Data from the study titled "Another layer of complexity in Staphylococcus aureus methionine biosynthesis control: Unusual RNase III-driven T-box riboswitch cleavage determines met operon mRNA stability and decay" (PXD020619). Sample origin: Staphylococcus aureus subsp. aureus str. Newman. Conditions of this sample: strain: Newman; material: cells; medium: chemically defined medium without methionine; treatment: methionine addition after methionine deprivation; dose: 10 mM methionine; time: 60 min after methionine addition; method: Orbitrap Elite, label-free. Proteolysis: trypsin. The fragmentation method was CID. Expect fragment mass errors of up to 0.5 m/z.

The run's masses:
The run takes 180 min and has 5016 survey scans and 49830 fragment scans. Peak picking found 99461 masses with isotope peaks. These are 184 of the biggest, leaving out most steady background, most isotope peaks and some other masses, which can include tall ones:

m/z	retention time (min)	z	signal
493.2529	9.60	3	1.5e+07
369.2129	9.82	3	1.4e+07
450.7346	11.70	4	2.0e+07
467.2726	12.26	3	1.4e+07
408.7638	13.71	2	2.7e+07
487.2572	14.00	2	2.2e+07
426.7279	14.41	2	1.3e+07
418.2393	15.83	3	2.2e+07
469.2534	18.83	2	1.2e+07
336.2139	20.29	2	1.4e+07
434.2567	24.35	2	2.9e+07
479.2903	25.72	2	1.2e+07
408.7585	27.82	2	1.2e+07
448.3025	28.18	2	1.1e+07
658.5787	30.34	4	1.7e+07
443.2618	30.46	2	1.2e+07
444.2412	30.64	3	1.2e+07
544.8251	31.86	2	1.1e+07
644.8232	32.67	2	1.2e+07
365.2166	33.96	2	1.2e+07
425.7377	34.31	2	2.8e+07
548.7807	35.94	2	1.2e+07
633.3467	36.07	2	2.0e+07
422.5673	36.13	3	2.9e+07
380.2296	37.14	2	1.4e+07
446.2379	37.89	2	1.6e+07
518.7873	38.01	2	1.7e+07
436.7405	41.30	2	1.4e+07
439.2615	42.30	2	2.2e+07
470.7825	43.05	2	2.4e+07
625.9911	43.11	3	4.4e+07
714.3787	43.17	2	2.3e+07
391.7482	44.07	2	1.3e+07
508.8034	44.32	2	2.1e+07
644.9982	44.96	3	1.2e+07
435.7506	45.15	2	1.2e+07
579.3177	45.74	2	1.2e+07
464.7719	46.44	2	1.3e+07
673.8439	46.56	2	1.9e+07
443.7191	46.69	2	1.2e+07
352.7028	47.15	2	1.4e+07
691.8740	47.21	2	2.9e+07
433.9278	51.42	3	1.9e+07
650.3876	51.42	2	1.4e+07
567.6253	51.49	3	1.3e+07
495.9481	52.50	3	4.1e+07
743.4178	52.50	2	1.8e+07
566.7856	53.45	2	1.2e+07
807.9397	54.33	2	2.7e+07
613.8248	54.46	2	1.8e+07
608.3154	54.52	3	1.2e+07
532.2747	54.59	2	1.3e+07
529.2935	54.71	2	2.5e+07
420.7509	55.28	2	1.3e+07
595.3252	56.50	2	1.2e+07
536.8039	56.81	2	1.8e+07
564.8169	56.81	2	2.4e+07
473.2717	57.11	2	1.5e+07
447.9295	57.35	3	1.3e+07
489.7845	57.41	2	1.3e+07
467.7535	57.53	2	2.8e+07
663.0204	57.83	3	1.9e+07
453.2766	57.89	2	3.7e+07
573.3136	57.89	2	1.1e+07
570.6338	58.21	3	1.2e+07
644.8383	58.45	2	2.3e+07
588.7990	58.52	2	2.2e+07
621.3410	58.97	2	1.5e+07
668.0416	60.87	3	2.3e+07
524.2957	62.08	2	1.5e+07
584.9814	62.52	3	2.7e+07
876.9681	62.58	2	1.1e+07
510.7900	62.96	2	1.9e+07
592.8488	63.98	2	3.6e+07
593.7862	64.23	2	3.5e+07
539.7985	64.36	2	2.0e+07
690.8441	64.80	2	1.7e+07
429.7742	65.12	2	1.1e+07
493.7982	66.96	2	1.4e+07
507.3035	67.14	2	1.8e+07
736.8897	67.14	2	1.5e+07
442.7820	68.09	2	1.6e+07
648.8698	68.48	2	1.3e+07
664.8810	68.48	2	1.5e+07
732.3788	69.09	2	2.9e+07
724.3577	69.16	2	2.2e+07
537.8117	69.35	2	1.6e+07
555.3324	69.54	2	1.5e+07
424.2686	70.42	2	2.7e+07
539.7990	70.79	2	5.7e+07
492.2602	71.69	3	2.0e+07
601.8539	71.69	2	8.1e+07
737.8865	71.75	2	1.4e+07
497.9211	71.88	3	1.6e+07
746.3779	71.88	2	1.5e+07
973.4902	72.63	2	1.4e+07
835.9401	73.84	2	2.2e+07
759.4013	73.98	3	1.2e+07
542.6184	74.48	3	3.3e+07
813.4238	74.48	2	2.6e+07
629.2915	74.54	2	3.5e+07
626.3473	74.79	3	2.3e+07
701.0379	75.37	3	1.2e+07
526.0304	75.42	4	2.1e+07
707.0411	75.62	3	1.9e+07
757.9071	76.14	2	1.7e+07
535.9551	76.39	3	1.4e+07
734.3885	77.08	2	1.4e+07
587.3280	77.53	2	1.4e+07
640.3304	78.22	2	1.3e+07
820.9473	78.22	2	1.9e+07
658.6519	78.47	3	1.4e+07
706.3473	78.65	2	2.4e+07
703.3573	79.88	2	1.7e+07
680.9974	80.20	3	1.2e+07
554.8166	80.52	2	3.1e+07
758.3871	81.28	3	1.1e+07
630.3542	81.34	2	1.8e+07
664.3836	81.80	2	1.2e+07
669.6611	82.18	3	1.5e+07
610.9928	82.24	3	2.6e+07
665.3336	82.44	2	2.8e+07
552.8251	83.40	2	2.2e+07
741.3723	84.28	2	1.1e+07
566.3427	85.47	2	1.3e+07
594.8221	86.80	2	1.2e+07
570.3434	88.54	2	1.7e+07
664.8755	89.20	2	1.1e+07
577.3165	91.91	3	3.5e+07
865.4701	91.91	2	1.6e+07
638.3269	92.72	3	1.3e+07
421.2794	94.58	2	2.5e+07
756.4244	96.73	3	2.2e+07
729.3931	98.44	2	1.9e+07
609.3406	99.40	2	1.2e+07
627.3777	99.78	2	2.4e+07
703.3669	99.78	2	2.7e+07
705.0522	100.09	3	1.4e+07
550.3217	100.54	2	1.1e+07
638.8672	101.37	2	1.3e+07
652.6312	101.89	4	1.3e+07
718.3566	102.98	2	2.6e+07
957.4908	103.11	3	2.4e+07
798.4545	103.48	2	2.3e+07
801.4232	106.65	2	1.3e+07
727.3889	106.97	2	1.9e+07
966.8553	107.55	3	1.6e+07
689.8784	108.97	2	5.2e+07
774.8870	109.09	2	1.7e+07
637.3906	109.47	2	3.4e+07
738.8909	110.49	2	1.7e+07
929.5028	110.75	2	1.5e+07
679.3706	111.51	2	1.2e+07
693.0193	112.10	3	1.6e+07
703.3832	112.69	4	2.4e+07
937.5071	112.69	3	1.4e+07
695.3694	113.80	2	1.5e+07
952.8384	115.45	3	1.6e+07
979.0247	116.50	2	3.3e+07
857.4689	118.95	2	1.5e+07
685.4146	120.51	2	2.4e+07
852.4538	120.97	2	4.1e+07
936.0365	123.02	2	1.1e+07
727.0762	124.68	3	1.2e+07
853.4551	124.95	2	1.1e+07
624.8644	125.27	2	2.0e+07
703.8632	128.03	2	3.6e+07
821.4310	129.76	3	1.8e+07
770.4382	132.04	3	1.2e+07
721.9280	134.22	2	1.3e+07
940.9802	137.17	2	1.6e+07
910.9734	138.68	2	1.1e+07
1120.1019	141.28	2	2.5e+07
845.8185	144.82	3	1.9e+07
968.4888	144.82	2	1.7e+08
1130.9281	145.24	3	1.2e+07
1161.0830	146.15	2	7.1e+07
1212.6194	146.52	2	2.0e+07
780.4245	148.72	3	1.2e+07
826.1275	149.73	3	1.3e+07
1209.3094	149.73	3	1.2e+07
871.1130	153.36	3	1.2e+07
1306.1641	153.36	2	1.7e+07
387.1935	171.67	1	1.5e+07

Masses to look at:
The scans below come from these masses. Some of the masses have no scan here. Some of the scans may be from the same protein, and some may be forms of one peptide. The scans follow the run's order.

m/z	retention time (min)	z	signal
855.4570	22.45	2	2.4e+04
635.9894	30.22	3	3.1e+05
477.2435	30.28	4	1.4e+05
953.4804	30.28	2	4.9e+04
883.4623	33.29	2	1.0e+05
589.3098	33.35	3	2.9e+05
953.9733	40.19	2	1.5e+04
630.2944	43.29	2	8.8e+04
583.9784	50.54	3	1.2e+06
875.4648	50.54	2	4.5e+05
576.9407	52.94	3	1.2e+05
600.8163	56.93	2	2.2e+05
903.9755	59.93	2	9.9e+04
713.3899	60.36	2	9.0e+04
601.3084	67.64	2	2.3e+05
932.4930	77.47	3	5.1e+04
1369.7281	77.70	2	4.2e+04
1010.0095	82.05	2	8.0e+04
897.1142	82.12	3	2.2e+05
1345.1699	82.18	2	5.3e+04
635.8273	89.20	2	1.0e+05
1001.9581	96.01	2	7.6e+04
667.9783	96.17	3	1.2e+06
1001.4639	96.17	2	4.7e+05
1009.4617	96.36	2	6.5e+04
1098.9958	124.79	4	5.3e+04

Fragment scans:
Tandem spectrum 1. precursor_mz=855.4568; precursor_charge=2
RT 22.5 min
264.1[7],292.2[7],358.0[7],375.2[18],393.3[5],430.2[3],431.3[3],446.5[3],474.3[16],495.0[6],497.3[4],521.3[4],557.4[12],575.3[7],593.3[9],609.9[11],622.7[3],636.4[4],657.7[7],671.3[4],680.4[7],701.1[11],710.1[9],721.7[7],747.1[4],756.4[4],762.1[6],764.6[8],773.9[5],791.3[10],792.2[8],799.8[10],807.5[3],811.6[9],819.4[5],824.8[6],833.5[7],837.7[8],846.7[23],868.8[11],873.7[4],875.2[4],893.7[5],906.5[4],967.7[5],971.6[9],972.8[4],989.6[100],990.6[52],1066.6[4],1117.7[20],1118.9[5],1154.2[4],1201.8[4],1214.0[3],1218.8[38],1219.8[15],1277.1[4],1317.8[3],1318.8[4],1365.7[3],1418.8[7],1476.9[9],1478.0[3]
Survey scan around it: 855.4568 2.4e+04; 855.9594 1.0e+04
Best hit: (cam)-AYTVTKPQTTQTVSK, 65%
Assignments: 989.6 = y9, 990.6 = y9 isotope, 1218.8 = y11, 846.7 = precursor-H2O^2, 1117.7 = y10, 375.2 = b3-H2O, 474.3 = b4-H2O, 1219.8 = y11 isotope, 609.9 = y11^2, 701.1 = y13-H2O^2, 593.3 = b5, 971.6 = y9-H2O, 710.1 = y13^2, 1476.9 = b13, 764.6 = y7, 1418.8 = y13, 292.2 = b2, 393.3 = b3, 1201.8 = y11-NH3, 972.8 = y9-H2O isotope, 1317.8 = y12, 1478.0 = b13 isotope

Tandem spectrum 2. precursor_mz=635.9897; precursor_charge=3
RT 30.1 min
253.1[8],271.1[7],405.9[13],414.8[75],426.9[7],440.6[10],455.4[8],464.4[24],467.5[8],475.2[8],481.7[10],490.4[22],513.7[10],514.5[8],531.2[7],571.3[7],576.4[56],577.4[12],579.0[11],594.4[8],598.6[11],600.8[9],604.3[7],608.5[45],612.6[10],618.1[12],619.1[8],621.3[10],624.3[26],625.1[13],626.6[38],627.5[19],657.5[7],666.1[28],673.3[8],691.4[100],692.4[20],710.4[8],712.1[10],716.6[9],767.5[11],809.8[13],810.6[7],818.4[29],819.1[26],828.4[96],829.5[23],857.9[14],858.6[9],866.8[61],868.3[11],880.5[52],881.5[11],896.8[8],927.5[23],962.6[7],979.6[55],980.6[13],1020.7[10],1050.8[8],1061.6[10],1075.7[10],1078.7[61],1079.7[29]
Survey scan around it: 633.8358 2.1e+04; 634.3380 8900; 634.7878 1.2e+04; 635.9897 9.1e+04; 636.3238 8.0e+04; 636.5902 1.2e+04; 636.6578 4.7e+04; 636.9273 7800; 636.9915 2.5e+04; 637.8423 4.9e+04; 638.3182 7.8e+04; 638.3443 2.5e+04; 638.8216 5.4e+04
Best hit: NGVGRPEGIVVHDTANDR, 99%
Assignments: 691.4 = y6, 828.4 = y7, 414.8 = y7^2, 866.8 = b17^2, 1078.7 = b11, 576.4 = y5, 979.6 = b10, 880.5 = b9, 608.5 = b12^2, 1079.7 = b11 isotope, 818.4 = y15^2, 666.1 = b13^2, 464.4 = y8^2, 927.5 = y8, 829.5 = y7 isotope, 490.4 = b10^2, 980.6 = b10 isotope, 577.4 = y5 isotope, 881.5 = b9 isotope, 767.5 = b8, 868.3 = y16^2, 513.7 = y9^2, 712.1 = y13^2, 716.6 = b14^2, 253.1 = b3-H2O, 896.8 = y17^2, 710.4 = b7, 475.2 = y4, 962.6 = b10-NH3, 271.1 = b3

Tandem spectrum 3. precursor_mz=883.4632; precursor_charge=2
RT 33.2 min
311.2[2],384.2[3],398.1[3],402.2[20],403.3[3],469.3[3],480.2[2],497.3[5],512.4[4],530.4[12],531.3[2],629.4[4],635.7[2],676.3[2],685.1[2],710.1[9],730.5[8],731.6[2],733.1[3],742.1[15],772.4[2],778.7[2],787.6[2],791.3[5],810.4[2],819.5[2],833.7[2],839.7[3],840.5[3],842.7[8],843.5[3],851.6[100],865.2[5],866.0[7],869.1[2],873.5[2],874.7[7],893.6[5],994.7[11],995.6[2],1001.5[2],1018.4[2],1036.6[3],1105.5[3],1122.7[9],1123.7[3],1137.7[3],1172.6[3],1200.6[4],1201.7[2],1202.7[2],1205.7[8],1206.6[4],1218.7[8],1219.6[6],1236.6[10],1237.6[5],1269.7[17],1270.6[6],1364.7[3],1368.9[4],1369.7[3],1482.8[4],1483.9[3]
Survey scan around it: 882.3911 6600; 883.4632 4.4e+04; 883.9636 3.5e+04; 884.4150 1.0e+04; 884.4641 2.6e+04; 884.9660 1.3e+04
Best hit: SPVNVM(ox)QTYTVKPGTK, 99%
Assignments: 402.2 = y4, 1269.7 = y11, 742.1 = y13^2, 530.4 = y5, 994.7 = y9, 1236.6 = b11, 1122.7 = y10, 730.5 = y7, 1218.7 = b11-H2O, 1270.6 = y11 isotope, 893.6 = y8, 1237.6 = b11 isotope, 497.3 = b5, 1482.8 = y13, 512.4 = y5-H2O, 1368.9 = y12, 629.4 = y6, 403.3 = y4 isotope, 1105.5 = y10-NH3, 398.1 = b4, 1364.7 = b12, 1036.6 = b9, 1137.7 = b10, 469.3 = a5, 1483.9 = y13 isotope, 1123.7 = y10 isotope, 384.2 = y4-H2O, 1369.7 = y12 isotope, 1018.4 = b9-H2O, 480.2 = b5-NH3, 685.1 = y12^2, 731.6 = y7 isotope, 873.5 = b8, 531.3 = y5 isotope, 995.6 = y9 isotope, 772.4 = b7

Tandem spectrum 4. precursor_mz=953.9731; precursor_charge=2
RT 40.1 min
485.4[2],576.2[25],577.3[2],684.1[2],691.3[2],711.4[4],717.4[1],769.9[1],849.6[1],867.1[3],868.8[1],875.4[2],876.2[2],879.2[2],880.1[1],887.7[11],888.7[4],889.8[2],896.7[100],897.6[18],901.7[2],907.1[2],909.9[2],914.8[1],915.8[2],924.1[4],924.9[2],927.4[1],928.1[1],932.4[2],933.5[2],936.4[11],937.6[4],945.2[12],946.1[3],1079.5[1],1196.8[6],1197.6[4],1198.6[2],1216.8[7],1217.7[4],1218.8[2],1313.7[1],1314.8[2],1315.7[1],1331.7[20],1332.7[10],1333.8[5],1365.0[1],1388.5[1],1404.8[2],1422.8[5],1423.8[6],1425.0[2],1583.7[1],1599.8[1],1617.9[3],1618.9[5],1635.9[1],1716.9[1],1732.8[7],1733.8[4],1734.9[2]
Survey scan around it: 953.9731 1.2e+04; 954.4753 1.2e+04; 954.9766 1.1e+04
Against scan 2, this peptide measures about 0.98 Da heavier. Recurring here: that scan's b17^2, y5, y6 and y17^2.
Best hit: N(deam)GVGRPEGIVVHDTANDR, 98%
Assignments: 896.7 = y17^2, 576.2 = y5, 1331.7 = b13, 945.2 = precursor-H2O^2, 887.7 = y17-H2O^2, 1332.7 = b13 isotope, 1732.8 = b17, 1216.8 = b12, 1196.8 = y11, 1618.9 = y15-NH3, 1422.8 = y13, 1197.6 = y11 isotope, 1733.8 = b17 isotope, 711.4 = b7, 1217.7 = b12 isotope, 867.1 = b17^2, 485.4 = b5, 691.3 = y6, 577.3 = y5 isotope, 1314.8 = b13-NH3, 1313.7 = b13-H2O, 1315.7 = b13-NH3 isotope, 1599.8 = b16-H2O

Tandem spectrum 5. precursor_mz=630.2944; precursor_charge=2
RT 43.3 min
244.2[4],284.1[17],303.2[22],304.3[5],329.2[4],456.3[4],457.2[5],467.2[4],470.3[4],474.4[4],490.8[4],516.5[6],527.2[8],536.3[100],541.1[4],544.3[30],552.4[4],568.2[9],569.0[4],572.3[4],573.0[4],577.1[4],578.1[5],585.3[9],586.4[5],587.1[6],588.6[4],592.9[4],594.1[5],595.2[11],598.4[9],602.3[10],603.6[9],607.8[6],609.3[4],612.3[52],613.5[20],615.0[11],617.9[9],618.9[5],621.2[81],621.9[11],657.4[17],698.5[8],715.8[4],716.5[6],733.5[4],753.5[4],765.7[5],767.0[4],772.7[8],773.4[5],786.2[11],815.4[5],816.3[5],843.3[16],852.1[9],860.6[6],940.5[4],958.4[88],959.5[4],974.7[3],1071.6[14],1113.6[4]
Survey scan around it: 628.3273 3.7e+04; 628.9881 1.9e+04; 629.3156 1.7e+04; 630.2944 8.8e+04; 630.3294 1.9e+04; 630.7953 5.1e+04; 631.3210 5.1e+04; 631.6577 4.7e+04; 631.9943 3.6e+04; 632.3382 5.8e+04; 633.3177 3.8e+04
Best hit: STIN(deam)GEISYM(ox)K, 99%
Assignments: 536.3 = y9^2, 958.4 = y8, 621.2 = precursor-H2O^2, 544.3 = y4, 284.1 = b3-H2O, 657.4 = y5, 843.3 = y7, 1071.6 = y9, 786.2 = y6 or b8-NH3, 585.3 = b6-H2O, 698.5 = b7-H2O, 527.2 = y4-NH3 or y9-H2O^2, 716.5 = b7, 329.2 = y5^2, 940.5 = y8-H2O, 474.4 = b5, 959.5 = y8 isotope, 456.3 = b5-H2O, 1113.6 = b10

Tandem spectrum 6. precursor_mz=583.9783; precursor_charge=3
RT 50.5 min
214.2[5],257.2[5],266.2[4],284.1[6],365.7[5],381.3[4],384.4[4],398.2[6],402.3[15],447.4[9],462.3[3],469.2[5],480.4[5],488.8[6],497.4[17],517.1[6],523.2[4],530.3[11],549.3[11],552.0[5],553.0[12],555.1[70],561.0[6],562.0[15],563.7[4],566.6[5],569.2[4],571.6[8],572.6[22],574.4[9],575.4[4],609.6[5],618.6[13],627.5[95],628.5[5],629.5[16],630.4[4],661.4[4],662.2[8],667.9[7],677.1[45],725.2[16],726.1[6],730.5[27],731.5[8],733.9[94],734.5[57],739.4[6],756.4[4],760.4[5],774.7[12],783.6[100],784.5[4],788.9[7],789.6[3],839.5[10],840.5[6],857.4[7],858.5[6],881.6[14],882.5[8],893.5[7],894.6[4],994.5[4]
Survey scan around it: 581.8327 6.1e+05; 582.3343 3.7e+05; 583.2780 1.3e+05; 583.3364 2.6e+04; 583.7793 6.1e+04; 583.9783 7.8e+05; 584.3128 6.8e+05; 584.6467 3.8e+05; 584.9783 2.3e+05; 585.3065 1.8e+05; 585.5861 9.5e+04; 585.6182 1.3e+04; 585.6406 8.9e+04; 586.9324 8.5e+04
Compared with scan 3, this peptide measures about 16.00 Da lighter. Recurring here: that scan's b4, b5, y4, y5, y6, y7 and y8. Shifted by that mass, divided by the ion's charge: scan 3's b7 to 756.4, b8 to 857.4, y12^2 to 677.1, y13^2 to 733.9.
Best hit: SPVNVMQTYTVKPGTK, 99%
Assignments: 783.6 = y14^2, 627.5 = y11^2, 733.9 = y13^2, 555.1 = y15^3, 677.1 = y12^2, 730.5 = y7, 497.4 = b5, 725.2 = y13-H2O^2, 629.5 = y6, 562.0 = y10^2, 402.3 = y4, 618.6 = y11-H2O^2, 553.0 = y10-H2O^2 or b10-NH3^2, 530.3 = y5, 839.5 = b8-H2O, 447.4 = y8^2, 731.5 = y7 isotope, 857.4 = b8, 893.5 = y8, 840.5 = b8-H2O isotope, 739.4 = b7-NH3, 398.2 = b4, 894.6 = y8 isotope, 756.4 = b7, 384.4 = y4-H2O, 630.4 = y6 isotope, 381.3 = b4-NH3

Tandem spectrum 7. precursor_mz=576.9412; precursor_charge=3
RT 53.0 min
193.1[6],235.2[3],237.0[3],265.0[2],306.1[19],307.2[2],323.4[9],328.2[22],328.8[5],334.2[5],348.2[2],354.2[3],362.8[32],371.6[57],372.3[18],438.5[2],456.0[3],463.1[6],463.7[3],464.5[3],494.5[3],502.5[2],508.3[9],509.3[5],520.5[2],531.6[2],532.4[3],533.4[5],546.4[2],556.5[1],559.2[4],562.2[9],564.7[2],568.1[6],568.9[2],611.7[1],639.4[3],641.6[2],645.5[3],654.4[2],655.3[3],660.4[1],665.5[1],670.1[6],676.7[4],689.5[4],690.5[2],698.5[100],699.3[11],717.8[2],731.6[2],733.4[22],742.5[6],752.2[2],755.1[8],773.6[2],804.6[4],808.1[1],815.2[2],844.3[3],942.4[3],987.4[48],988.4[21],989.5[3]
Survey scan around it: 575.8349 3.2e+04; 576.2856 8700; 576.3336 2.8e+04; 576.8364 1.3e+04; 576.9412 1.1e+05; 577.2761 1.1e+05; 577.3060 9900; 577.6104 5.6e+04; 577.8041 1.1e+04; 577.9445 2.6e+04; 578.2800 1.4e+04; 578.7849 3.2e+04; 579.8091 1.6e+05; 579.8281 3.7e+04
Best hit: (cam)-YLGGTDHADPHGYLR, 70%
Assignments: 698.5 = y13^2, 371.6 = y6^2, 987.4 = b9, 988.4 = b9 isotope, 306.1 = a2, 323.4 = y5^2, 508.3 = y4, 755.1 = y14^2, 670.1 = y12^2, 193.1 = a1, 742.5 = y6, 334.2 = b2, 533.4 = y9^2, 645.5 = y5, 494.5 = b9^2

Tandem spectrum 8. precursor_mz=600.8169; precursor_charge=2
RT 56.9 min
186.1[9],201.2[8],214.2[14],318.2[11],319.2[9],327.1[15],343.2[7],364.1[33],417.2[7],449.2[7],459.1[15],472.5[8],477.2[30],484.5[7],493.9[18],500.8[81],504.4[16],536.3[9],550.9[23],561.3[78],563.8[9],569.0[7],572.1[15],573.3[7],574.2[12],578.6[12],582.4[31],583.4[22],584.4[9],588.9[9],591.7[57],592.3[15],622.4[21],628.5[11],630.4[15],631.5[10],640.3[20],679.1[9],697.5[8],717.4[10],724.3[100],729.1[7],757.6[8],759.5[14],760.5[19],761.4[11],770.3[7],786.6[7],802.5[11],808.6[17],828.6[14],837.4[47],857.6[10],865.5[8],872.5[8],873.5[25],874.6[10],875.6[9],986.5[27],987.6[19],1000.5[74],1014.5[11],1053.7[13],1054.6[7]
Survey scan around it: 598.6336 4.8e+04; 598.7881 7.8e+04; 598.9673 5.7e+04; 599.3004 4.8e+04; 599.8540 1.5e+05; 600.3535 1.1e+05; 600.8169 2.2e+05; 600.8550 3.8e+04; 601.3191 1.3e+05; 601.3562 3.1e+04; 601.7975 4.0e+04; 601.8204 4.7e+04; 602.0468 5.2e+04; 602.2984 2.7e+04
Best hit: SIYLYGSVNGK, 99%
Assignments: 724.3 = y7, 500.8 = y9^2, 561.3 = y6, 1000.5 = y9, 591.7 = precursor-H2O^2, 837.4 = y8, 364.1 = b3, 477.2 = b4, 622.4 = b5-H2O, 640.3 = b5, 504.4 = y5, 318.2 = y3, 186.1 = y2-H2O, 865.5 = b8-H2O, 201.2 = b2, 449.2 = a4, 417.2 = y4

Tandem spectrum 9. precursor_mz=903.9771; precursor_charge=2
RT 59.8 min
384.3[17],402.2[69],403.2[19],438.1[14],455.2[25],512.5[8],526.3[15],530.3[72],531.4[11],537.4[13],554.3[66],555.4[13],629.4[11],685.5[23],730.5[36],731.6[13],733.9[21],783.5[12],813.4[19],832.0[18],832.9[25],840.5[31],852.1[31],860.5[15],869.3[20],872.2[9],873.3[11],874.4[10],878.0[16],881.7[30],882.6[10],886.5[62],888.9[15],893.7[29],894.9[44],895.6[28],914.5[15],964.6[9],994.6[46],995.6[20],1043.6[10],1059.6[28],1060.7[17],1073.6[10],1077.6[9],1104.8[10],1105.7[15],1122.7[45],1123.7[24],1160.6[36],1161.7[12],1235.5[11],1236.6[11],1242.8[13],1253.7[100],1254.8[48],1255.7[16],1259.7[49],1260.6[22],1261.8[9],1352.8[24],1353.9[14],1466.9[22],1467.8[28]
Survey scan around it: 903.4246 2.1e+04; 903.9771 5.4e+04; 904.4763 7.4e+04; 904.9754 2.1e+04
Relative to scan 6, this peptide measures about 57.03 Da heavier. Shared peaks include that scan's y4, y5, y6, y7, y8, y13^2 and y14^2. Moved by the same mass: that scan's b4 to 455.2, b5 to 554.3, b7 to 813.4, b8 to 914.5.
Best hit: (cam)-SPVNVMQTYTVKPGTK, 65%
Assignments: 1253.7 = y11, 530.3 = y5, 402.2 = y4, 554.3 = b5, 1259.7 = b11-H2O, 1254.8 = y11 isotope, 994.6 = y9, 1122.7 = y10, 894.9 = precursor-H2O^2, 1160.6 = b10-H2O, 730.5 = y7, 893.7 = y8, 1059.6 = b9-H2O, 455.2 = b4, 1352.8 = y12, 1123.7 = y10 isotope, 685.5 = b6, 1466.9 = y13, 733.9 = y13^2, 995.6 = y9 isotope, 403.2 = y4 isotope, 813.4 = b7, 832.0 = y15^2, 1060.7 = b9-H2O isotope, 384.3 = y4-H2O, 526.3 = a5, 1105.7 = y10-NH3, 914.5 = b8, 1353.9 = y12 isotope, 731.6 = y7 isotope, 555.4 = b5 isotope, 1161.7 = b10-H2O isotope, 783.5 = y14^2, 629.4 = y6, 531.4 = y5 isotope, 1077.6 = b9

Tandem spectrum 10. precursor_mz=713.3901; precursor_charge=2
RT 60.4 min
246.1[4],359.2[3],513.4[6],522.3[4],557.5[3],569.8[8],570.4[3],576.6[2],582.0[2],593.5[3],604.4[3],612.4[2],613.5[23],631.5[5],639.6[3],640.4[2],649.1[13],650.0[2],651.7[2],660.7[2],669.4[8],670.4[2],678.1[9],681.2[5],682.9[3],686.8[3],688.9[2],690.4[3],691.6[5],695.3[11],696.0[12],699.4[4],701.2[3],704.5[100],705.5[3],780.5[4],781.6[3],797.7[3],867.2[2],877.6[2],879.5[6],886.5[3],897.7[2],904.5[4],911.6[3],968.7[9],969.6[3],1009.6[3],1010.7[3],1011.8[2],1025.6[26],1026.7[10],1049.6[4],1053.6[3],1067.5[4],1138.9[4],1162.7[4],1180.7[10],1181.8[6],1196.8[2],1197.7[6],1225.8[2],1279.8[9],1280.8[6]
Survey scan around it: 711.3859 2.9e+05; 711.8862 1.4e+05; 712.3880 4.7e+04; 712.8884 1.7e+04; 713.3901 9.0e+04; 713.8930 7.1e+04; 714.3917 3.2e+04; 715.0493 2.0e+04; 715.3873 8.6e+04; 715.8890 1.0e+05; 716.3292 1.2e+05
Best hit: EASLGGNKFYLVK, 99%
Assignments: 704.5 = precursor-H2O^2, 1025.6 = y9, 613.5 = y11^2, 649.1 = y12^2, 1180.7 = b11, 1026.7 = y9 isotope, 1279.8 = b12 or y12-NH3, 968.7 = y8, 569.8 = y10^2, 669.4 = y5, 1181.8 = b11 isotope, 513.4 = y9^2, 780.5 = y6-NH3, 1067.5 = b10, 522.3 = y4, 1138.9 = y10, 1049.6 = b10-H2O, 246.1 = y2, 904.5 = b9, 1162.7 = b11-H2O, 969.6 = y8 isotope, 886.5 = b9-H2O, 797.7 = y6, 359.2 = y3, 781.6 = y6-NH3 isotope, 911.6 = y7, 1225.8 = y11, 612.4 = b7-NH3, 670.4 = y5 isotope

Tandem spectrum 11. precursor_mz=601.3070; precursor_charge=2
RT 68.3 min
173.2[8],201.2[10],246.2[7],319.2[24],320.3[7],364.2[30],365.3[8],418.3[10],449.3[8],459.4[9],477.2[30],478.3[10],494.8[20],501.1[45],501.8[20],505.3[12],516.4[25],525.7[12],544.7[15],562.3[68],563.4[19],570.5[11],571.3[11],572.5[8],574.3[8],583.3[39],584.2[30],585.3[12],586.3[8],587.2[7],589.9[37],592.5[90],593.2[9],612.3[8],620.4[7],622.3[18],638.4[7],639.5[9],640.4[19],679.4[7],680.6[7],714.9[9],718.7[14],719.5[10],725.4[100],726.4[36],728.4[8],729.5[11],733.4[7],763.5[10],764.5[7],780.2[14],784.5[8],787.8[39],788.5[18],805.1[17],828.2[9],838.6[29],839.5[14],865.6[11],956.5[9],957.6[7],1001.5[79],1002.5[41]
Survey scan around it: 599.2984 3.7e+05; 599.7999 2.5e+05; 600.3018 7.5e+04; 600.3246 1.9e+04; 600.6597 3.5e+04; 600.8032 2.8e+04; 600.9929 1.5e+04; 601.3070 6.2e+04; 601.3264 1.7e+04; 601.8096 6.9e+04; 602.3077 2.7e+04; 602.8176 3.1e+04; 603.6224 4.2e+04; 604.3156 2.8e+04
Relative to scan 8, this peptide measures about 0.98 Da heavier. Shared peaks include that scan's b2, b3, b4, b5 and y9^2.
Best hit: SIYLYGSVN(deam)GK, 95%
Assignments: 725.4 = y7, 592.5 = precursor-H2O^2, 1001.5 = y9, 562.3 = y6, 501.1 = y9^2, 1002.5 = y9 isotope, 726.4 = y7 isotope, 477.2 = b4, 364.2 = b3, 838.6 = y8, 319.2 = y3, 563.4 = y6 isotope, 640.4 = b5, 622.3 = b5-H2O, 839.5 = y8 isotope, 505.3 = y5, 865.6 = b8-H2O, 201.2 = b2, 418.3 = y4, 478.3 = b4 isotope, 459.4 = b4-H2O, 449.3 = a4, 173.2 = a2, 784.5 = b7, 365.3 = b3 isotope, 679.4 = b6-H2O

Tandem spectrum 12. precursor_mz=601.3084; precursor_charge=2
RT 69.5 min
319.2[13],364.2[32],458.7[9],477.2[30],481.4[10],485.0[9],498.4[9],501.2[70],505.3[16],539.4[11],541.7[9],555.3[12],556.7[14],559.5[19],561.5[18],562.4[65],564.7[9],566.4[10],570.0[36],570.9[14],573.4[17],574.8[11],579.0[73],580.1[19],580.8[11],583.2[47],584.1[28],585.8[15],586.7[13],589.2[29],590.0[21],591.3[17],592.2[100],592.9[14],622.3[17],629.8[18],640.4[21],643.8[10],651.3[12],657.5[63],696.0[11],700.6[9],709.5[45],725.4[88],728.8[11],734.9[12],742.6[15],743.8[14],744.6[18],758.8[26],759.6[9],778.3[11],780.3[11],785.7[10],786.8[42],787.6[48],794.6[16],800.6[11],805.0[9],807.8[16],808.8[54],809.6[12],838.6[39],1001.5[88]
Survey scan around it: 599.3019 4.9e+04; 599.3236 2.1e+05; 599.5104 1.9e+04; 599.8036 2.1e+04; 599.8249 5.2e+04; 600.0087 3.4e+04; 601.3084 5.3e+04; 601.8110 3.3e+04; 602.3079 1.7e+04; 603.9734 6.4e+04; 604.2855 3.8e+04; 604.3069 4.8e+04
The same precursor as scan 11. Shared peaks include scan 11's b5, y3, y5, y6, y7, y8, y9 and y9^2.
Best hit: SIYLYGSVN(deam)GK, 95%
Assignments: 592.2 = precursor-H2O^2, 725.4 = y7, 1001.5 = y9, 501.2 = y9^2, 562.4 = y6, 838.6 = y8, 364.2 = b3, 477.2 = b4, 640.4 = b5, 622.3 = b5-H2O, 505.3 = y5, 319.2 = y3

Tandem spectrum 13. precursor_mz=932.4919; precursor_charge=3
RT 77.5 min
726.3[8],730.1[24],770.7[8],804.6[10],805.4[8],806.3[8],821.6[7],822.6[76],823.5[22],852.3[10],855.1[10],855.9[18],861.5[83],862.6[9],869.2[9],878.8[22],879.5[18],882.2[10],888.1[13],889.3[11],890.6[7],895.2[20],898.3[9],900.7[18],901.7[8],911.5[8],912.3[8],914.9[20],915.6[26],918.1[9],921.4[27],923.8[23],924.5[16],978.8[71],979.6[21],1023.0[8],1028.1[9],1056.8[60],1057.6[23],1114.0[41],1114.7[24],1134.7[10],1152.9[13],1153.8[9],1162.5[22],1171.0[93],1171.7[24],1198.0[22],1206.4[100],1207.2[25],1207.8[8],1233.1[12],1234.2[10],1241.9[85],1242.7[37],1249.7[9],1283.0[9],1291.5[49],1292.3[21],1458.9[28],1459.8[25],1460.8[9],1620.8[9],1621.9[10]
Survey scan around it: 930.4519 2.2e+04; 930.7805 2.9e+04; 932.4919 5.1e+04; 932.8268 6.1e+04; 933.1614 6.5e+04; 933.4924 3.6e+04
Best hit: LTVAANNGVAQIK(cam)PTNSGLYTTVYDK, 90%
Assignments: 1206.4 = y22^2, 1171.0 = y21^2, 1241.9 = y23^2, 861.5 = y24^3, 822.6 = y14^2, 978.8 = y17^2, 1056.8 = y19^2, 1291.5 = y24^2, 1114.0 = y20^2, 1458.9 = y13, 1459.8 = y13 isotope, 730.1 = y13^2, 878.8 = y15^2, 889.3 = y7, 804.6 = y22^3, 1134.7 = b12-H2O, 1028.1 = y18^2, 869.2 = b17^2, 726.3 = y6, 911.5 = b10

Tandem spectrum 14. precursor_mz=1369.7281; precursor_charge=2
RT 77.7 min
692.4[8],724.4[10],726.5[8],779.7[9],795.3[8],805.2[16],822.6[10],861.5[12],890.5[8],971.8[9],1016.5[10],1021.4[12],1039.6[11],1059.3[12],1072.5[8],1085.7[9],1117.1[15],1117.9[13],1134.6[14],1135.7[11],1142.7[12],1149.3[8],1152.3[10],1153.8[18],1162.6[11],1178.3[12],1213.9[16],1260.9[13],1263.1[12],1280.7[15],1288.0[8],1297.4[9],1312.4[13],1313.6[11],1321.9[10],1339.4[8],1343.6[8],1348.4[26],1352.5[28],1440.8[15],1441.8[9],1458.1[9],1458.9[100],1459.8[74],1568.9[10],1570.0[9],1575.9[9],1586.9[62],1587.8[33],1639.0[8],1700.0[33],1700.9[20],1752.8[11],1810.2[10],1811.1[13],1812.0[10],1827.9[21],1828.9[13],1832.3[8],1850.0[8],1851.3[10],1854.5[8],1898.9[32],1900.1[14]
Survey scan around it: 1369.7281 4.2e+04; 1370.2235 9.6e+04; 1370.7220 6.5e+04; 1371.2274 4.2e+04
Best hit: LTVAANNGVAQIKPTNSGLYTTVYDK, 90%
Assignments: 1458.9 = y13, 1459.8 = y13 isotope, 1586.9 = y14, 1700.0 = y15, 1587.8 = y14 isotope, 1898.9 = y17, 1827.9 = y16, 1700.9 = y15 isotope, 1280.7 = b13, 1440.8 = y13-H2O, 1134.6 = b12-H2O, 1828.9 = y16 isotope, 1260.9 = y11, 1039.6 = b11, 822.6 = b9-H2O, 1568.9 = y14-H2O, 724.4 = b8-NH3, 1570.0 = y14-H2O isotope, 1575.9 = b16-NH3, 1441.8 = y13-H2O isotope, 1343.6 = y12-H2O, 726.5 = y6, 1850.0 = b19

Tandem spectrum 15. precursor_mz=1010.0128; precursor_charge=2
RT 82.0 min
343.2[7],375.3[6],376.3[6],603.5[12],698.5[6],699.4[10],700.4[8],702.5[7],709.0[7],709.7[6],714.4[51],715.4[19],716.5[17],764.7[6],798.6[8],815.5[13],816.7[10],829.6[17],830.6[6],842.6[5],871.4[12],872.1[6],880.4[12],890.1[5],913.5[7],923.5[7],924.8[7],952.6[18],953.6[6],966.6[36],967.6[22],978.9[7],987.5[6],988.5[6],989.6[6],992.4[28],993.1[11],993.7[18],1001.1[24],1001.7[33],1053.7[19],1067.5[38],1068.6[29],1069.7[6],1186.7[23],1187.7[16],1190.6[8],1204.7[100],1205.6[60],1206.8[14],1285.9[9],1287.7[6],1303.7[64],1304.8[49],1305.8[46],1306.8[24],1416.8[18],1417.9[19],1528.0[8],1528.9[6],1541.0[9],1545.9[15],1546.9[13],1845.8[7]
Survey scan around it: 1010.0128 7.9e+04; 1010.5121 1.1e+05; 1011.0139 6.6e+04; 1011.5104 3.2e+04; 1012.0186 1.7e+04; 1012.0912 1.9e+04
Best hit: FINVEIVHTHDYASFAR, 99%
Assignments: 1204.7 = y10, 1303.7 = y11, 1205.6 = y10 isotope, 714.4 = y6, 1304.8 = y11 isotope, 1067.5 = y9, 966.6 = y8, 1068.6 = y9 isotope, 1001.1 = precursor-H2O^2, 1186.7 = y10-H2O, 967.6 = y8 isotope, 1053.7 = b9, 1417.9 = y12 isotope, 715.4 = y6 isotope, 952.6 = b8, 1416.8 = y12, 716.5 = b6, 829.6 = y7, 1187.7 = y10-H2O isotope, 1545.9 = y13, 1546.9 = y13 isotope, 815.5 = b7, 880.4 = y15^2, 603.5 = b5, 699.4 = b6-NH3, 1190.6 = b10, 798.6 = b7-NH3, 709.0 = y12^2, 953.6 = b8 isotope, 1287.7 = b11-H2O, 375.3 = b3, 830.6 = y7 isotope, 698.5 = b6-H2O

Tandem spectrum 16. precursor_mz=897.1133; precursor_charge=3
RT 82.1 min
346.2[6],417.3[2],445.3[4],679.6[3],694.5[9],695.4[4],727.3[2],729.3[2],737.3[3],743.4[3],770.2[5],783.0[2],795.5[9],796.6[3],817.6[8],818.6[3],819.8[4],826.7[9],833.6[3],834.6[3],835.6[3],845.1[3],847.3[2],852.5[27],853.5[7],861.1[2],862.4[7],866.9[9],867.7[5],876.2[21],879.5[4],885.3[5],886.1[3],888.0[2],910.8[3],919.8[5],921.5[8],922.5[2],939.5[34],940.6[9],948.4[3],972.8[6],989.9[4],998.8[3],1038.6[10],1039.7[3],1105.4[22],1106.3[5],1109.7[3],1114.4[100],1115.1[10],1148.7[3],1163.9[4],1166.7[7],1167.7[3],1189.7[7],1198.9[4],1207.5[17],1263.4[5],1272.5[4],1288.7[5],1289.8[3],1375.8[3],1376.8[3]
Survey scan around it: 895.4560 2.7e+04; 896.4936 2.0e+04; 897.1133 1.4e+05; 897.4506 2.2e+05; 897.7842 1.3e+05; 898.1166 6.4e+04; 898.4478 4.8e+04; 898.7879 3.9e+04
Best hit: LYSVPWGTYKQEAGAVSGTGNQTFK, 99%
Assignments: 1114.4 = y21^2, 939.5 = y9, 852.5 = y8, 876.2 = b16^2, 1207.5 = y23^2, 1038.6 = y10, 940.6 = y9 isotope, 694.5 = y6, 866.9 = b16-H2O^2, 826.7 = b15^2, 795.5 = y7, 921.5 = y9-H2O, 853.5 = y8 isotope, 1166.7 = y12, 972.8 = y19^2, 346.2 = b3-H2O, 1288.7 = y24^2, 445.3 = b4-H2O, 1163.9 = y22^2, 695.4 = y6 isotope, 1167.7 = y12 isotope, 998.8 = b19^2, 1109.7 = y11, 834.6 = y8-H2O, 796.6 = y7 isotope

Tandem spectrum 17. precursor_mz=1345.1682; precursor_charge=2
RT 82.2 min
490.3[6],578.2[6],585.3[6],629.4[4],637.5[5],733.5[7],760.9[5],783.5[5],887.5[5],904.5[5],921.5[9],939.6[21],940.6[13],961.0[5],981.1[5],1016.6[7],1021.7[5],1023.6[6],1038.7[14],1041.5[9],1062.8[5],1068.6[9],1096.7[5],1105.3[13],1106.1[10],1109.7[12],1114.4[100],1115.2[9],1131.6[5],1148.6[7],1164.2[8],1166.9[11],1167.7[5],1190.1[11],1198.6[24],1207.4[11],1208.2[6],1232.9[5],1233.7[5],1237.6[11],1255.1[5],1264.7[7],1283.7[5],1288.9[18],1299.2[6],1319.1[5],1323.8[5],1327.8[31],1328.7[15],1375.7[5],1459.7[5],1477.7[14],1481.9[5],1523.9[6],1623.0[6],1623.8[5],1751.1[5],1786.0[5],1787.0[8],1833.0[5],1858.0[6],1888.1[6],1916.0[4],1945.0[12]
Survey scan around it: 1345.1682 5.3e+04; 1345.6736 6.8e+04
Same neutral mass as scan 16, at another charge and at about the same time. The peaks in common include scan 16's y9, y10, y11, y12, y21^2, y23^2 and y24^2.
Best hit: LYSVPWGTYKQEAGAVSGTGNQTFK, 99%
Assignments: 1114.4 = y21^2, 939.6 = y9, 1288.9 = y24^2, 1477.7 = y15-NH3, 1038.7 = y10, 1105.3 = y21-H2O^2, 940.6 = y9 isotope, 1109.7 = y11, 1166.9 = y12, 1237.6 = y13, 1207.4 = y23^2, 921.5 = y9-H2O, 1148.6 = y12-H2O, 1623.0 = y16, 1523.9 = b13, 1323.8 = b11, 1786.0 = y17, 904.5 = b8, 637.5 = y5, 1021.7 = y10-NH3, 1751.1 = b16

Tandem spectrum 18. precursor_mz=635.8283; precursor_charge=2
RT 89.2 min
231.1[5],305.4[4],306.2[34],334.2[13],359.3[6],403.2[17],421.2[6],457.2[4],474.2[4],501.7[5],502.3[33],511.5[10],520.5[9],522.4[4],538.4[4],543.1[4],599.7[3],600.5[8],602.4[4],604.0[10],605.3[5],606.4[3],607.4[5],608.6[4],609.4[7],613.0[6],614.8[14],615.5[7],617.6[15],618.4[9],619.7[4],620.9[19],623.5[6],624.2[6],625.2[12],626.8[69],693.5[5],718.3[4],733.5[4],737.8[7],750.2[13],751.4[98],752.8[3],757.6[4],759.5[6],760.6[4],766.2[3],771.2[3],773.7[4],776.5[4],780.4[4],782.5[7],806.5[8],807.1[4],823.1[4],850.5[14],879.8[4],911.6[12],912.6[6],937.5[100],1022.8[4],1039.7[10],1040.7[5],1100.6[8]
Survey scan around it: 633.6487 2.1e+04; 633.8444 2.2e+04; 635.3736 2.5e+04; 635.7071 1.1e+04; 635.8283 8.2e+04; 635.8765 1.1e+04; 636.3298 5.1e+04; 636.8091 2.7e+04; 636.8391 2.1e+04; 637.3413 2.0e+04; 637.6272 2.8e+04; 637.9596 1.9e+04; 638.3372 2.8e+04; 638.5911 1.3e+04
Best hit: (cam)-LYSVPWGTYK, 85%
Assignments: 937.5 = y8, 751.4 = y6, 626.8 = precursor-H2O^2, 306.2 = a2, 502.3 = b4-H2O, 403.2 = b3-H2O, 617.6 = b5, 850.5 = y7, 334.2 = b2, 520.5 = b4, 1100.6 = y9, 421.2 = b3

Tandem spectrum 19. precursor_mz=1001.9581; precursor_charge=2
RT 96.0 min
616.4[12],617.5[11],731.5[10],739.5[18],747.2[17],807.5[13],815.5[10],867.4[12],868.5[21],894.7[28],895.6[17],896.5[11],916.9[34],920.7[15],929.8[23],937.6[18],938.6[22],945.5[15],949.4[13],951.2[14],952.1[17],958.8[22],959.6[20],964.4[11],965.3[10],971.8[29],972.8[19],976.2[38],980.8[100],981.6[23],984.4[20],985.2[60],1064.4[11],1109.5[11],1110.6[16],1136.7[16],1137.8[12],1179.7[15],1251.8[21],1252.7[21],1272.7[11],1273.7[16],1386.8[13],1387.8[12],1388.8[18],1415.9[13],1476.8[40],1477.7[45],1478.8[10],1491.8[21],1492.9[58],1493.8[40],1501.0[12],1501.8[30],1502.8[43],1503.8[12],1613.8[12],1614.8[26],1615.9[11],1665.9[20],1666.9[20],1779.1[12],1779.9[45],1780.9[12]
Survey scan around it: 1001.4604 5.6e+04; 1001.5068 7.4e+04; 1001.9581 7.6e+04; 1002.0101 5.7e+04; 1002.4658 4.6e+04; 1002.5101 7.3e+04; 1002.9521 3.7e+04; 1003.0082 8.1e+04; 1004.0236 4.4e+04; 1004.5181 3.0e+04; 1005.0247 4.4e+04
Best hit: SHNYSYDQ(deam)LYDLINEK, 85%
Assignments: 1501.8 = y12, 894.7 = y7, 958.8 = y15^2, 1251.8 = y10, 1252.7 = y10 isotope, 895.6 = y7 isotope, 1136.7 = y9, 867.4 = b7, 1779.1 = y14, 616.4 = y5, 1613.8 = b13, 1137.8 = y9 isotope, 1109.5 = b9, 1272.7 = b10, 731.5 = y6

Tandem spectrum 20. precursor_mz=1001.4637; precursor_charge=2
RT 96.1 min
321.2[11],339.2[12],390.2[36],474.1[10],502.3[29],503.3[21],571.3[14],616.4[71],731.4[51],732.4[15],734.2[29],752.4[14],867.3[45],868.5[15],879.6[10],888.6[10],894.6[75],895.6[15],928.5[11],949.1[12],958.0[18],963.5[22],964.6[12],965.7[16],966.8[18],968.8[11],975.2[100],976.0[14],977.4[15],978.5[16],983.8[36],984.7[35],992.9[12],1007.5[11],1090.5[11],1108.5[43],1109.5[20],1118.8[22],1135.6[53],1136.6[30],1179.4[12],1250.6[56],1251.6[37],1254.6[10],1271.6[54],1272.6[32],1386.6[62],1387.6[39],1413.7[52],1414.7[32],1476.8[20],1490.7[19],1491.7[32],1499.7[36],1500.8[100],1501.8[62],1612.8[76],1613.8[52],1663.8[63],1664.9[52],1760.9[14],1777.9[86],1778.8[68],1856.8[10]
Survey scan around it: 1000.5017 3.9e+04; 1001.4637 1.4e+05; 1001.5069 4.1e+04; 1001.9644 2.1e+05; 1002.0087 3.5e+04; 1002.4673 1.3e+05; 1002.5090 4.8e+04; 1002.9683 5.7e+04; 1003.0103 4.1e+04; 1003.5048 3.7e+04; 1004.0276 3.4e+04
Against scan 19, this peptide measures about 0.99 Da lighter. Shared peaks include that scan's b7, y5, y6 and y7.
Best hit: SHNYSYDQLYDLINEK, 99%
Assignments: 1500.8 = y12, 1777.9 = y14, 1612.8 = b13, 894.6 = y7, 616.4 = y5, 1778.8 = y14 isotope, 1663.8 = y13, 1386.6 = b11, 1501.8 = y12 isotope, 1250.6 = y10, 1271.6 = b10, 1135.6 = y9, 1664.9 = y13 isotope, 1613.8 = b13 isotope, 1413.7 = y11, 731.4 = y6, 867.3 = b7, 1108.5 = b9, 1387.6 = b11 isotope, 1251.6 = y10 isotope, 390.2 = y3, 1499.7 = b12, 1414.7 = y11 isotope, 1272.6 = b10 isotope, 1136.6 = y9 isotope, 734.2 = b6-H2O, 502.3 = b4, 503.3 = y4, 1109.5 = b9 isotope, 958.0 = y15^2, 895.6 = y7 isotope, 868.5 = b7 isotope, 732.4 = y6 isotope, 977.4 = b8-H2O, 1760.9 = y14-NH3, 752.4 = b6, 571.3 = b5-H2O, 339.2 = b3, 949.1 = y15-H2O^2, 928.5 = b15^2, 321.2 = b3-H2O, 1090.5 = b9-H2O, 1007.5 = y8, 1254.6 = b10-NH3, 474.1 = a4

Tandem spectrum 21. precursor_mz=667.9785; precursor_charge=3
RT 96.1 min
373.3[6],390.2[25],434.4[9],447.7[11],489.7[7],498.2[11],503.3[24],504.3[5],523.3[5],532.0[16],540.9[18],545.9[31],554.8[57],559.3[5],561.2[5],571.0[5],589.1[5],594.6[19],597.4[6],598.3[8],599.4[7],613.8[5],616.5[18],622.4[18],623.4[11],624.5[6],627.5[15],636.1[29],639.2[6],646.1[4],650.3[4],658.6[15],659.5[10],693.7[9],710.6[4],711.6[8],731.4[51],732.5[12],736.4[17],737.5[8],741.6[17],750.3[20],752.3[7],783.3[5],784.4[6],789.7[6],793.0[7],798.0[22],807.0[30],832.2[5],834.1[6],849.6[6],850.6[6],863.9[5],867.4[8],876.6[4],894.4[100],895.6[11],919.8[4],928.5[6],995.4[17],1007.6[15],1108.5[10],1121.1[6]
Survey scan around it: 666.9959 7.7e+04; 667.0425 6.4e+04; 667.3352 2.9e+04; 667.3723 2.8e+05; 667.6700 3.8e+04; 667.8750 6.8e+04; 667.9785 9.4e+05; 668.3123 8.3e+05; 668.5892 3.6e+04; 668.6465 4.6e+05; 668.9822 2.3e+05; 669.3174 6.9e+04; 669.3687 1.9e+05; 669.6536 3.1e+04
The same neutral mass as scan 20, in a different charge state and at about the same time. Recurring here: that scan's b9, b15^2, y3, y4, y5, y6, y7 and y8.
Best hit: SHNYSYDQLYDLINEK, 99%
Assignments: 894.4 = y7, 554.8 = b9^2, 731.4 = y6, 545.9 = b9-H2O^2, 807.0 = b13^2, 636.1 = b10^2, 390.2 = y3, 503.3 = y4, 798.0 = b13-H2O^2, 750.3 = b12^2, 616.5 = y5, 995.4 = b8, 627.5 = b10-H2O^2, 1007.6 = y8, 732.5 = y6 isotope, 447.7 = y7^2, 498.2 = b8^2, 895.6 = y7 isotope, 1108.5 = b9, 434.4 = b7^2, 693.7 = b11^2, 867.4 = b7, 598.3 = y5-H2O, 752.3 = b6, 928.5 = b15^2, 863.9 = b14^2, 561.2 = a5

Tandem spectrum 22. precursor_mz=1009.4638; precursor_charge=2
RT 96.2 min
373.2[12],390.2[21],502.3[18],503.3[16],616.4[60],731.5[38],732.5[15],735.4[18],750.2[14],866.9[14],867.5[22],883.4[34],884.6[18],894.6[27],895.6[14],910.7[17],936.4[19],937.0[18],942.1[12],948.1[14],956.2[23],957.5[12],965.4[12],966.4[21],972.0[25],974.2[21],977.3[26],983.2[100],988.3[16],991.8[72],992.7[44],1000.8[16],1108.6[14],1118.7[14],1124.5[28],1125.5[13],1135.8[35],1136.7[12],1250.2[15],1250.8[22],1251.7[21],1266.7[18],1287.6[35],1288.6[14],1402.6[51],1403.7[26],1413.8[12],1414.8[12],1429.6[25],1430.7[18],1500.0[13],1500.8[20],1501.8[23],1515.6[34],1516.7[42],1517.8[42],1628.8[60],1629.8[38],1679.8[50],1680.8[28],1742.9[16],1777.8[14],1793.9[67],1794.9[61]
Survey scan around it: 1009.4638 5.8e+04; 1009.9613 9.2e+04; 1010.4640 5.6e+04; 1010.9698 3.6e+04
Best hit: none found

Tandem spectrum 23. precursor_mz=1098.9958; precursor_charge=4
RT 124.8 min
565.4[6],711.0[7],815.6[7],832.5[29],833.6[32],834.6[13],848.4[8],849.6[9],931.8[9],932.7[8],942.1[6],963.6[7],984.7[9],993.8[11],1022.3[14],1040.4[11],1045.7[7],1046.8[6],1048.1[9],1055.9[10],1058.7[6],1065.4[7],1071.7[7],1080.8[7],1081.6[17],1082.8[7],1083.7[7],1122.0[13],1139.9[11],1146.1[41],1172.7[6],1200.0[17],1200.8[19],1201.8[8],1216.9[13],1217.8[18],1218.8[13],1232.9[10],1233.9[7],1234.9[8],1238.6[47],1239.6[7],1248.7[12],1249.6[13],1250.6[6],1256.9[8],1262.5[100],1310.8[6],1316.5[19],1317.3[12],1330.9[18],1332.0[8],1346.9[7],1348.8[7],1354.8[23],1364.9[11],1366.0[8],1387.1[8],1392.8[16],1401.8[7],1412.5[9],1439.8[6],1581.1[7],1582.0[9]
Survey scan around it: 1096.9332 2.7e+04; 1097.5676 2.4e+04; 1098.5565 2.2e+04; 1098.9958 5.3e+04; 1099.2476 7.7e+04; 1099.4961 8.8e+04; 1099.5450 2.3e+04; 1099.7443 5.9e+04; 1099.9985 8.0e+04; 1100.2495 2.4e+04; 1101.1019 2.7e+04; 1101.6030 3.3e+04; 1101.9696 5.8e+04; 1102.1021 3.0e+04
Best hit: no confident match

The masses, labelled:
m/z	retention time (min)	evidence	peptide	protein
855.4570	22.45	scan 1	(cam)-AYTVTKPQTTQTVSK (uncertain)	atl, if the peptide is right
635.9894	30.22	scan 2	NGVGRPEGIVVHDTANDR	atl
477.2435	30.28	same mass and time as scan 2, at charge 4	NGVGRPEGIVVHDTANDR	atl
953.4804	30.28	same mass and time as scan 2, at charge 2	NGVGRPEGIVVHDTANDR	atl
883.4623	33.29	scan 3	SPVNVM(ox)QTYTVKPGTK	atl
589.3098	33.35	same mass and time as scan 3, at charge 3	SPVNVM(ox)QTYTVKPGTK	atl
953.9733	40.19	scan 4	N(deam)GVGRPEGIVVHDTANDR	atl
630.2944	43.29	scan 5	STIN(deam)GEISYM(ox)K	atl
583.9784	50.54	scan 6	SPVNVMQTYTVKPGTK	atl
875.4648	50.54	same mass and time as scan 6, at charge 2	SPVNVMQTYTVKPGTK	atl
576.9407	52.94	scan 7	(cam)-YLGGTDHADPHGYLR (uncertain)	atl, if the peptide is right
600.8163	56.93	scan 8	SIYLYGSVNGK	atl
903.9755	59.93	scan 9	(cam)-SPVNVMQTYTVKPGTK (uncertain)	atl, if the peptide is right
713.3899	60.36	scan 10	EASLGGNKFYLVK	atl
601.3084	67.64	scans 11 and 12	SIYLYGSVN(deam)GK	atl
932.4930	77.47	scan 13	LTVAANNGVAQIK(cam)PTNSGLYTTVYDK	atl
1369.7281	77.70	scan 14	LTVAANNGVAQIKPTNSGLYTTVYDK	atl
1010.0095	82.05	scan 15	FINVEIVHTHDYASFAR	atl
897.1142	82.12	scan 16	LYSVPWGTYKQEAGAVSGTGNQTFK	atl
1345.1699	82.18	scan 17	LYSVPWGTYKQEAGAVSGTGNQTFK	atl
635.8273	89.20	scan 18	(cam)-LYSVPWGTYK	atl
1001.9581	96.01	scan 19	SHNYSYDQ(deam)LYDLINEK	atl
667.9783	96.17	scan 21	SHNYSYDQLYDLINEK	atl
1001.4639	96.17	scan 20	SHNYSYDQLYDLINEK	atl
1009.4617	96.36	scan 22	no label	-
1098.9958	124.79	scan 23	no label	-

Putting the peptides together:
- Scans 2, 3, 4, 5, 6, 8, 10, 11, 12, 13, 14, 15, 16, 17, 18, 19, 20 and 21: 10 peptides of Bifunctional autolysin (atl, P0C5Z8). These scans cover residues 253-281, 319-335, 390-405, 441-466, 568-578, 652-664 and 687-727 of its 1255 residues. Scans 1, 7 and 9 may belong here too.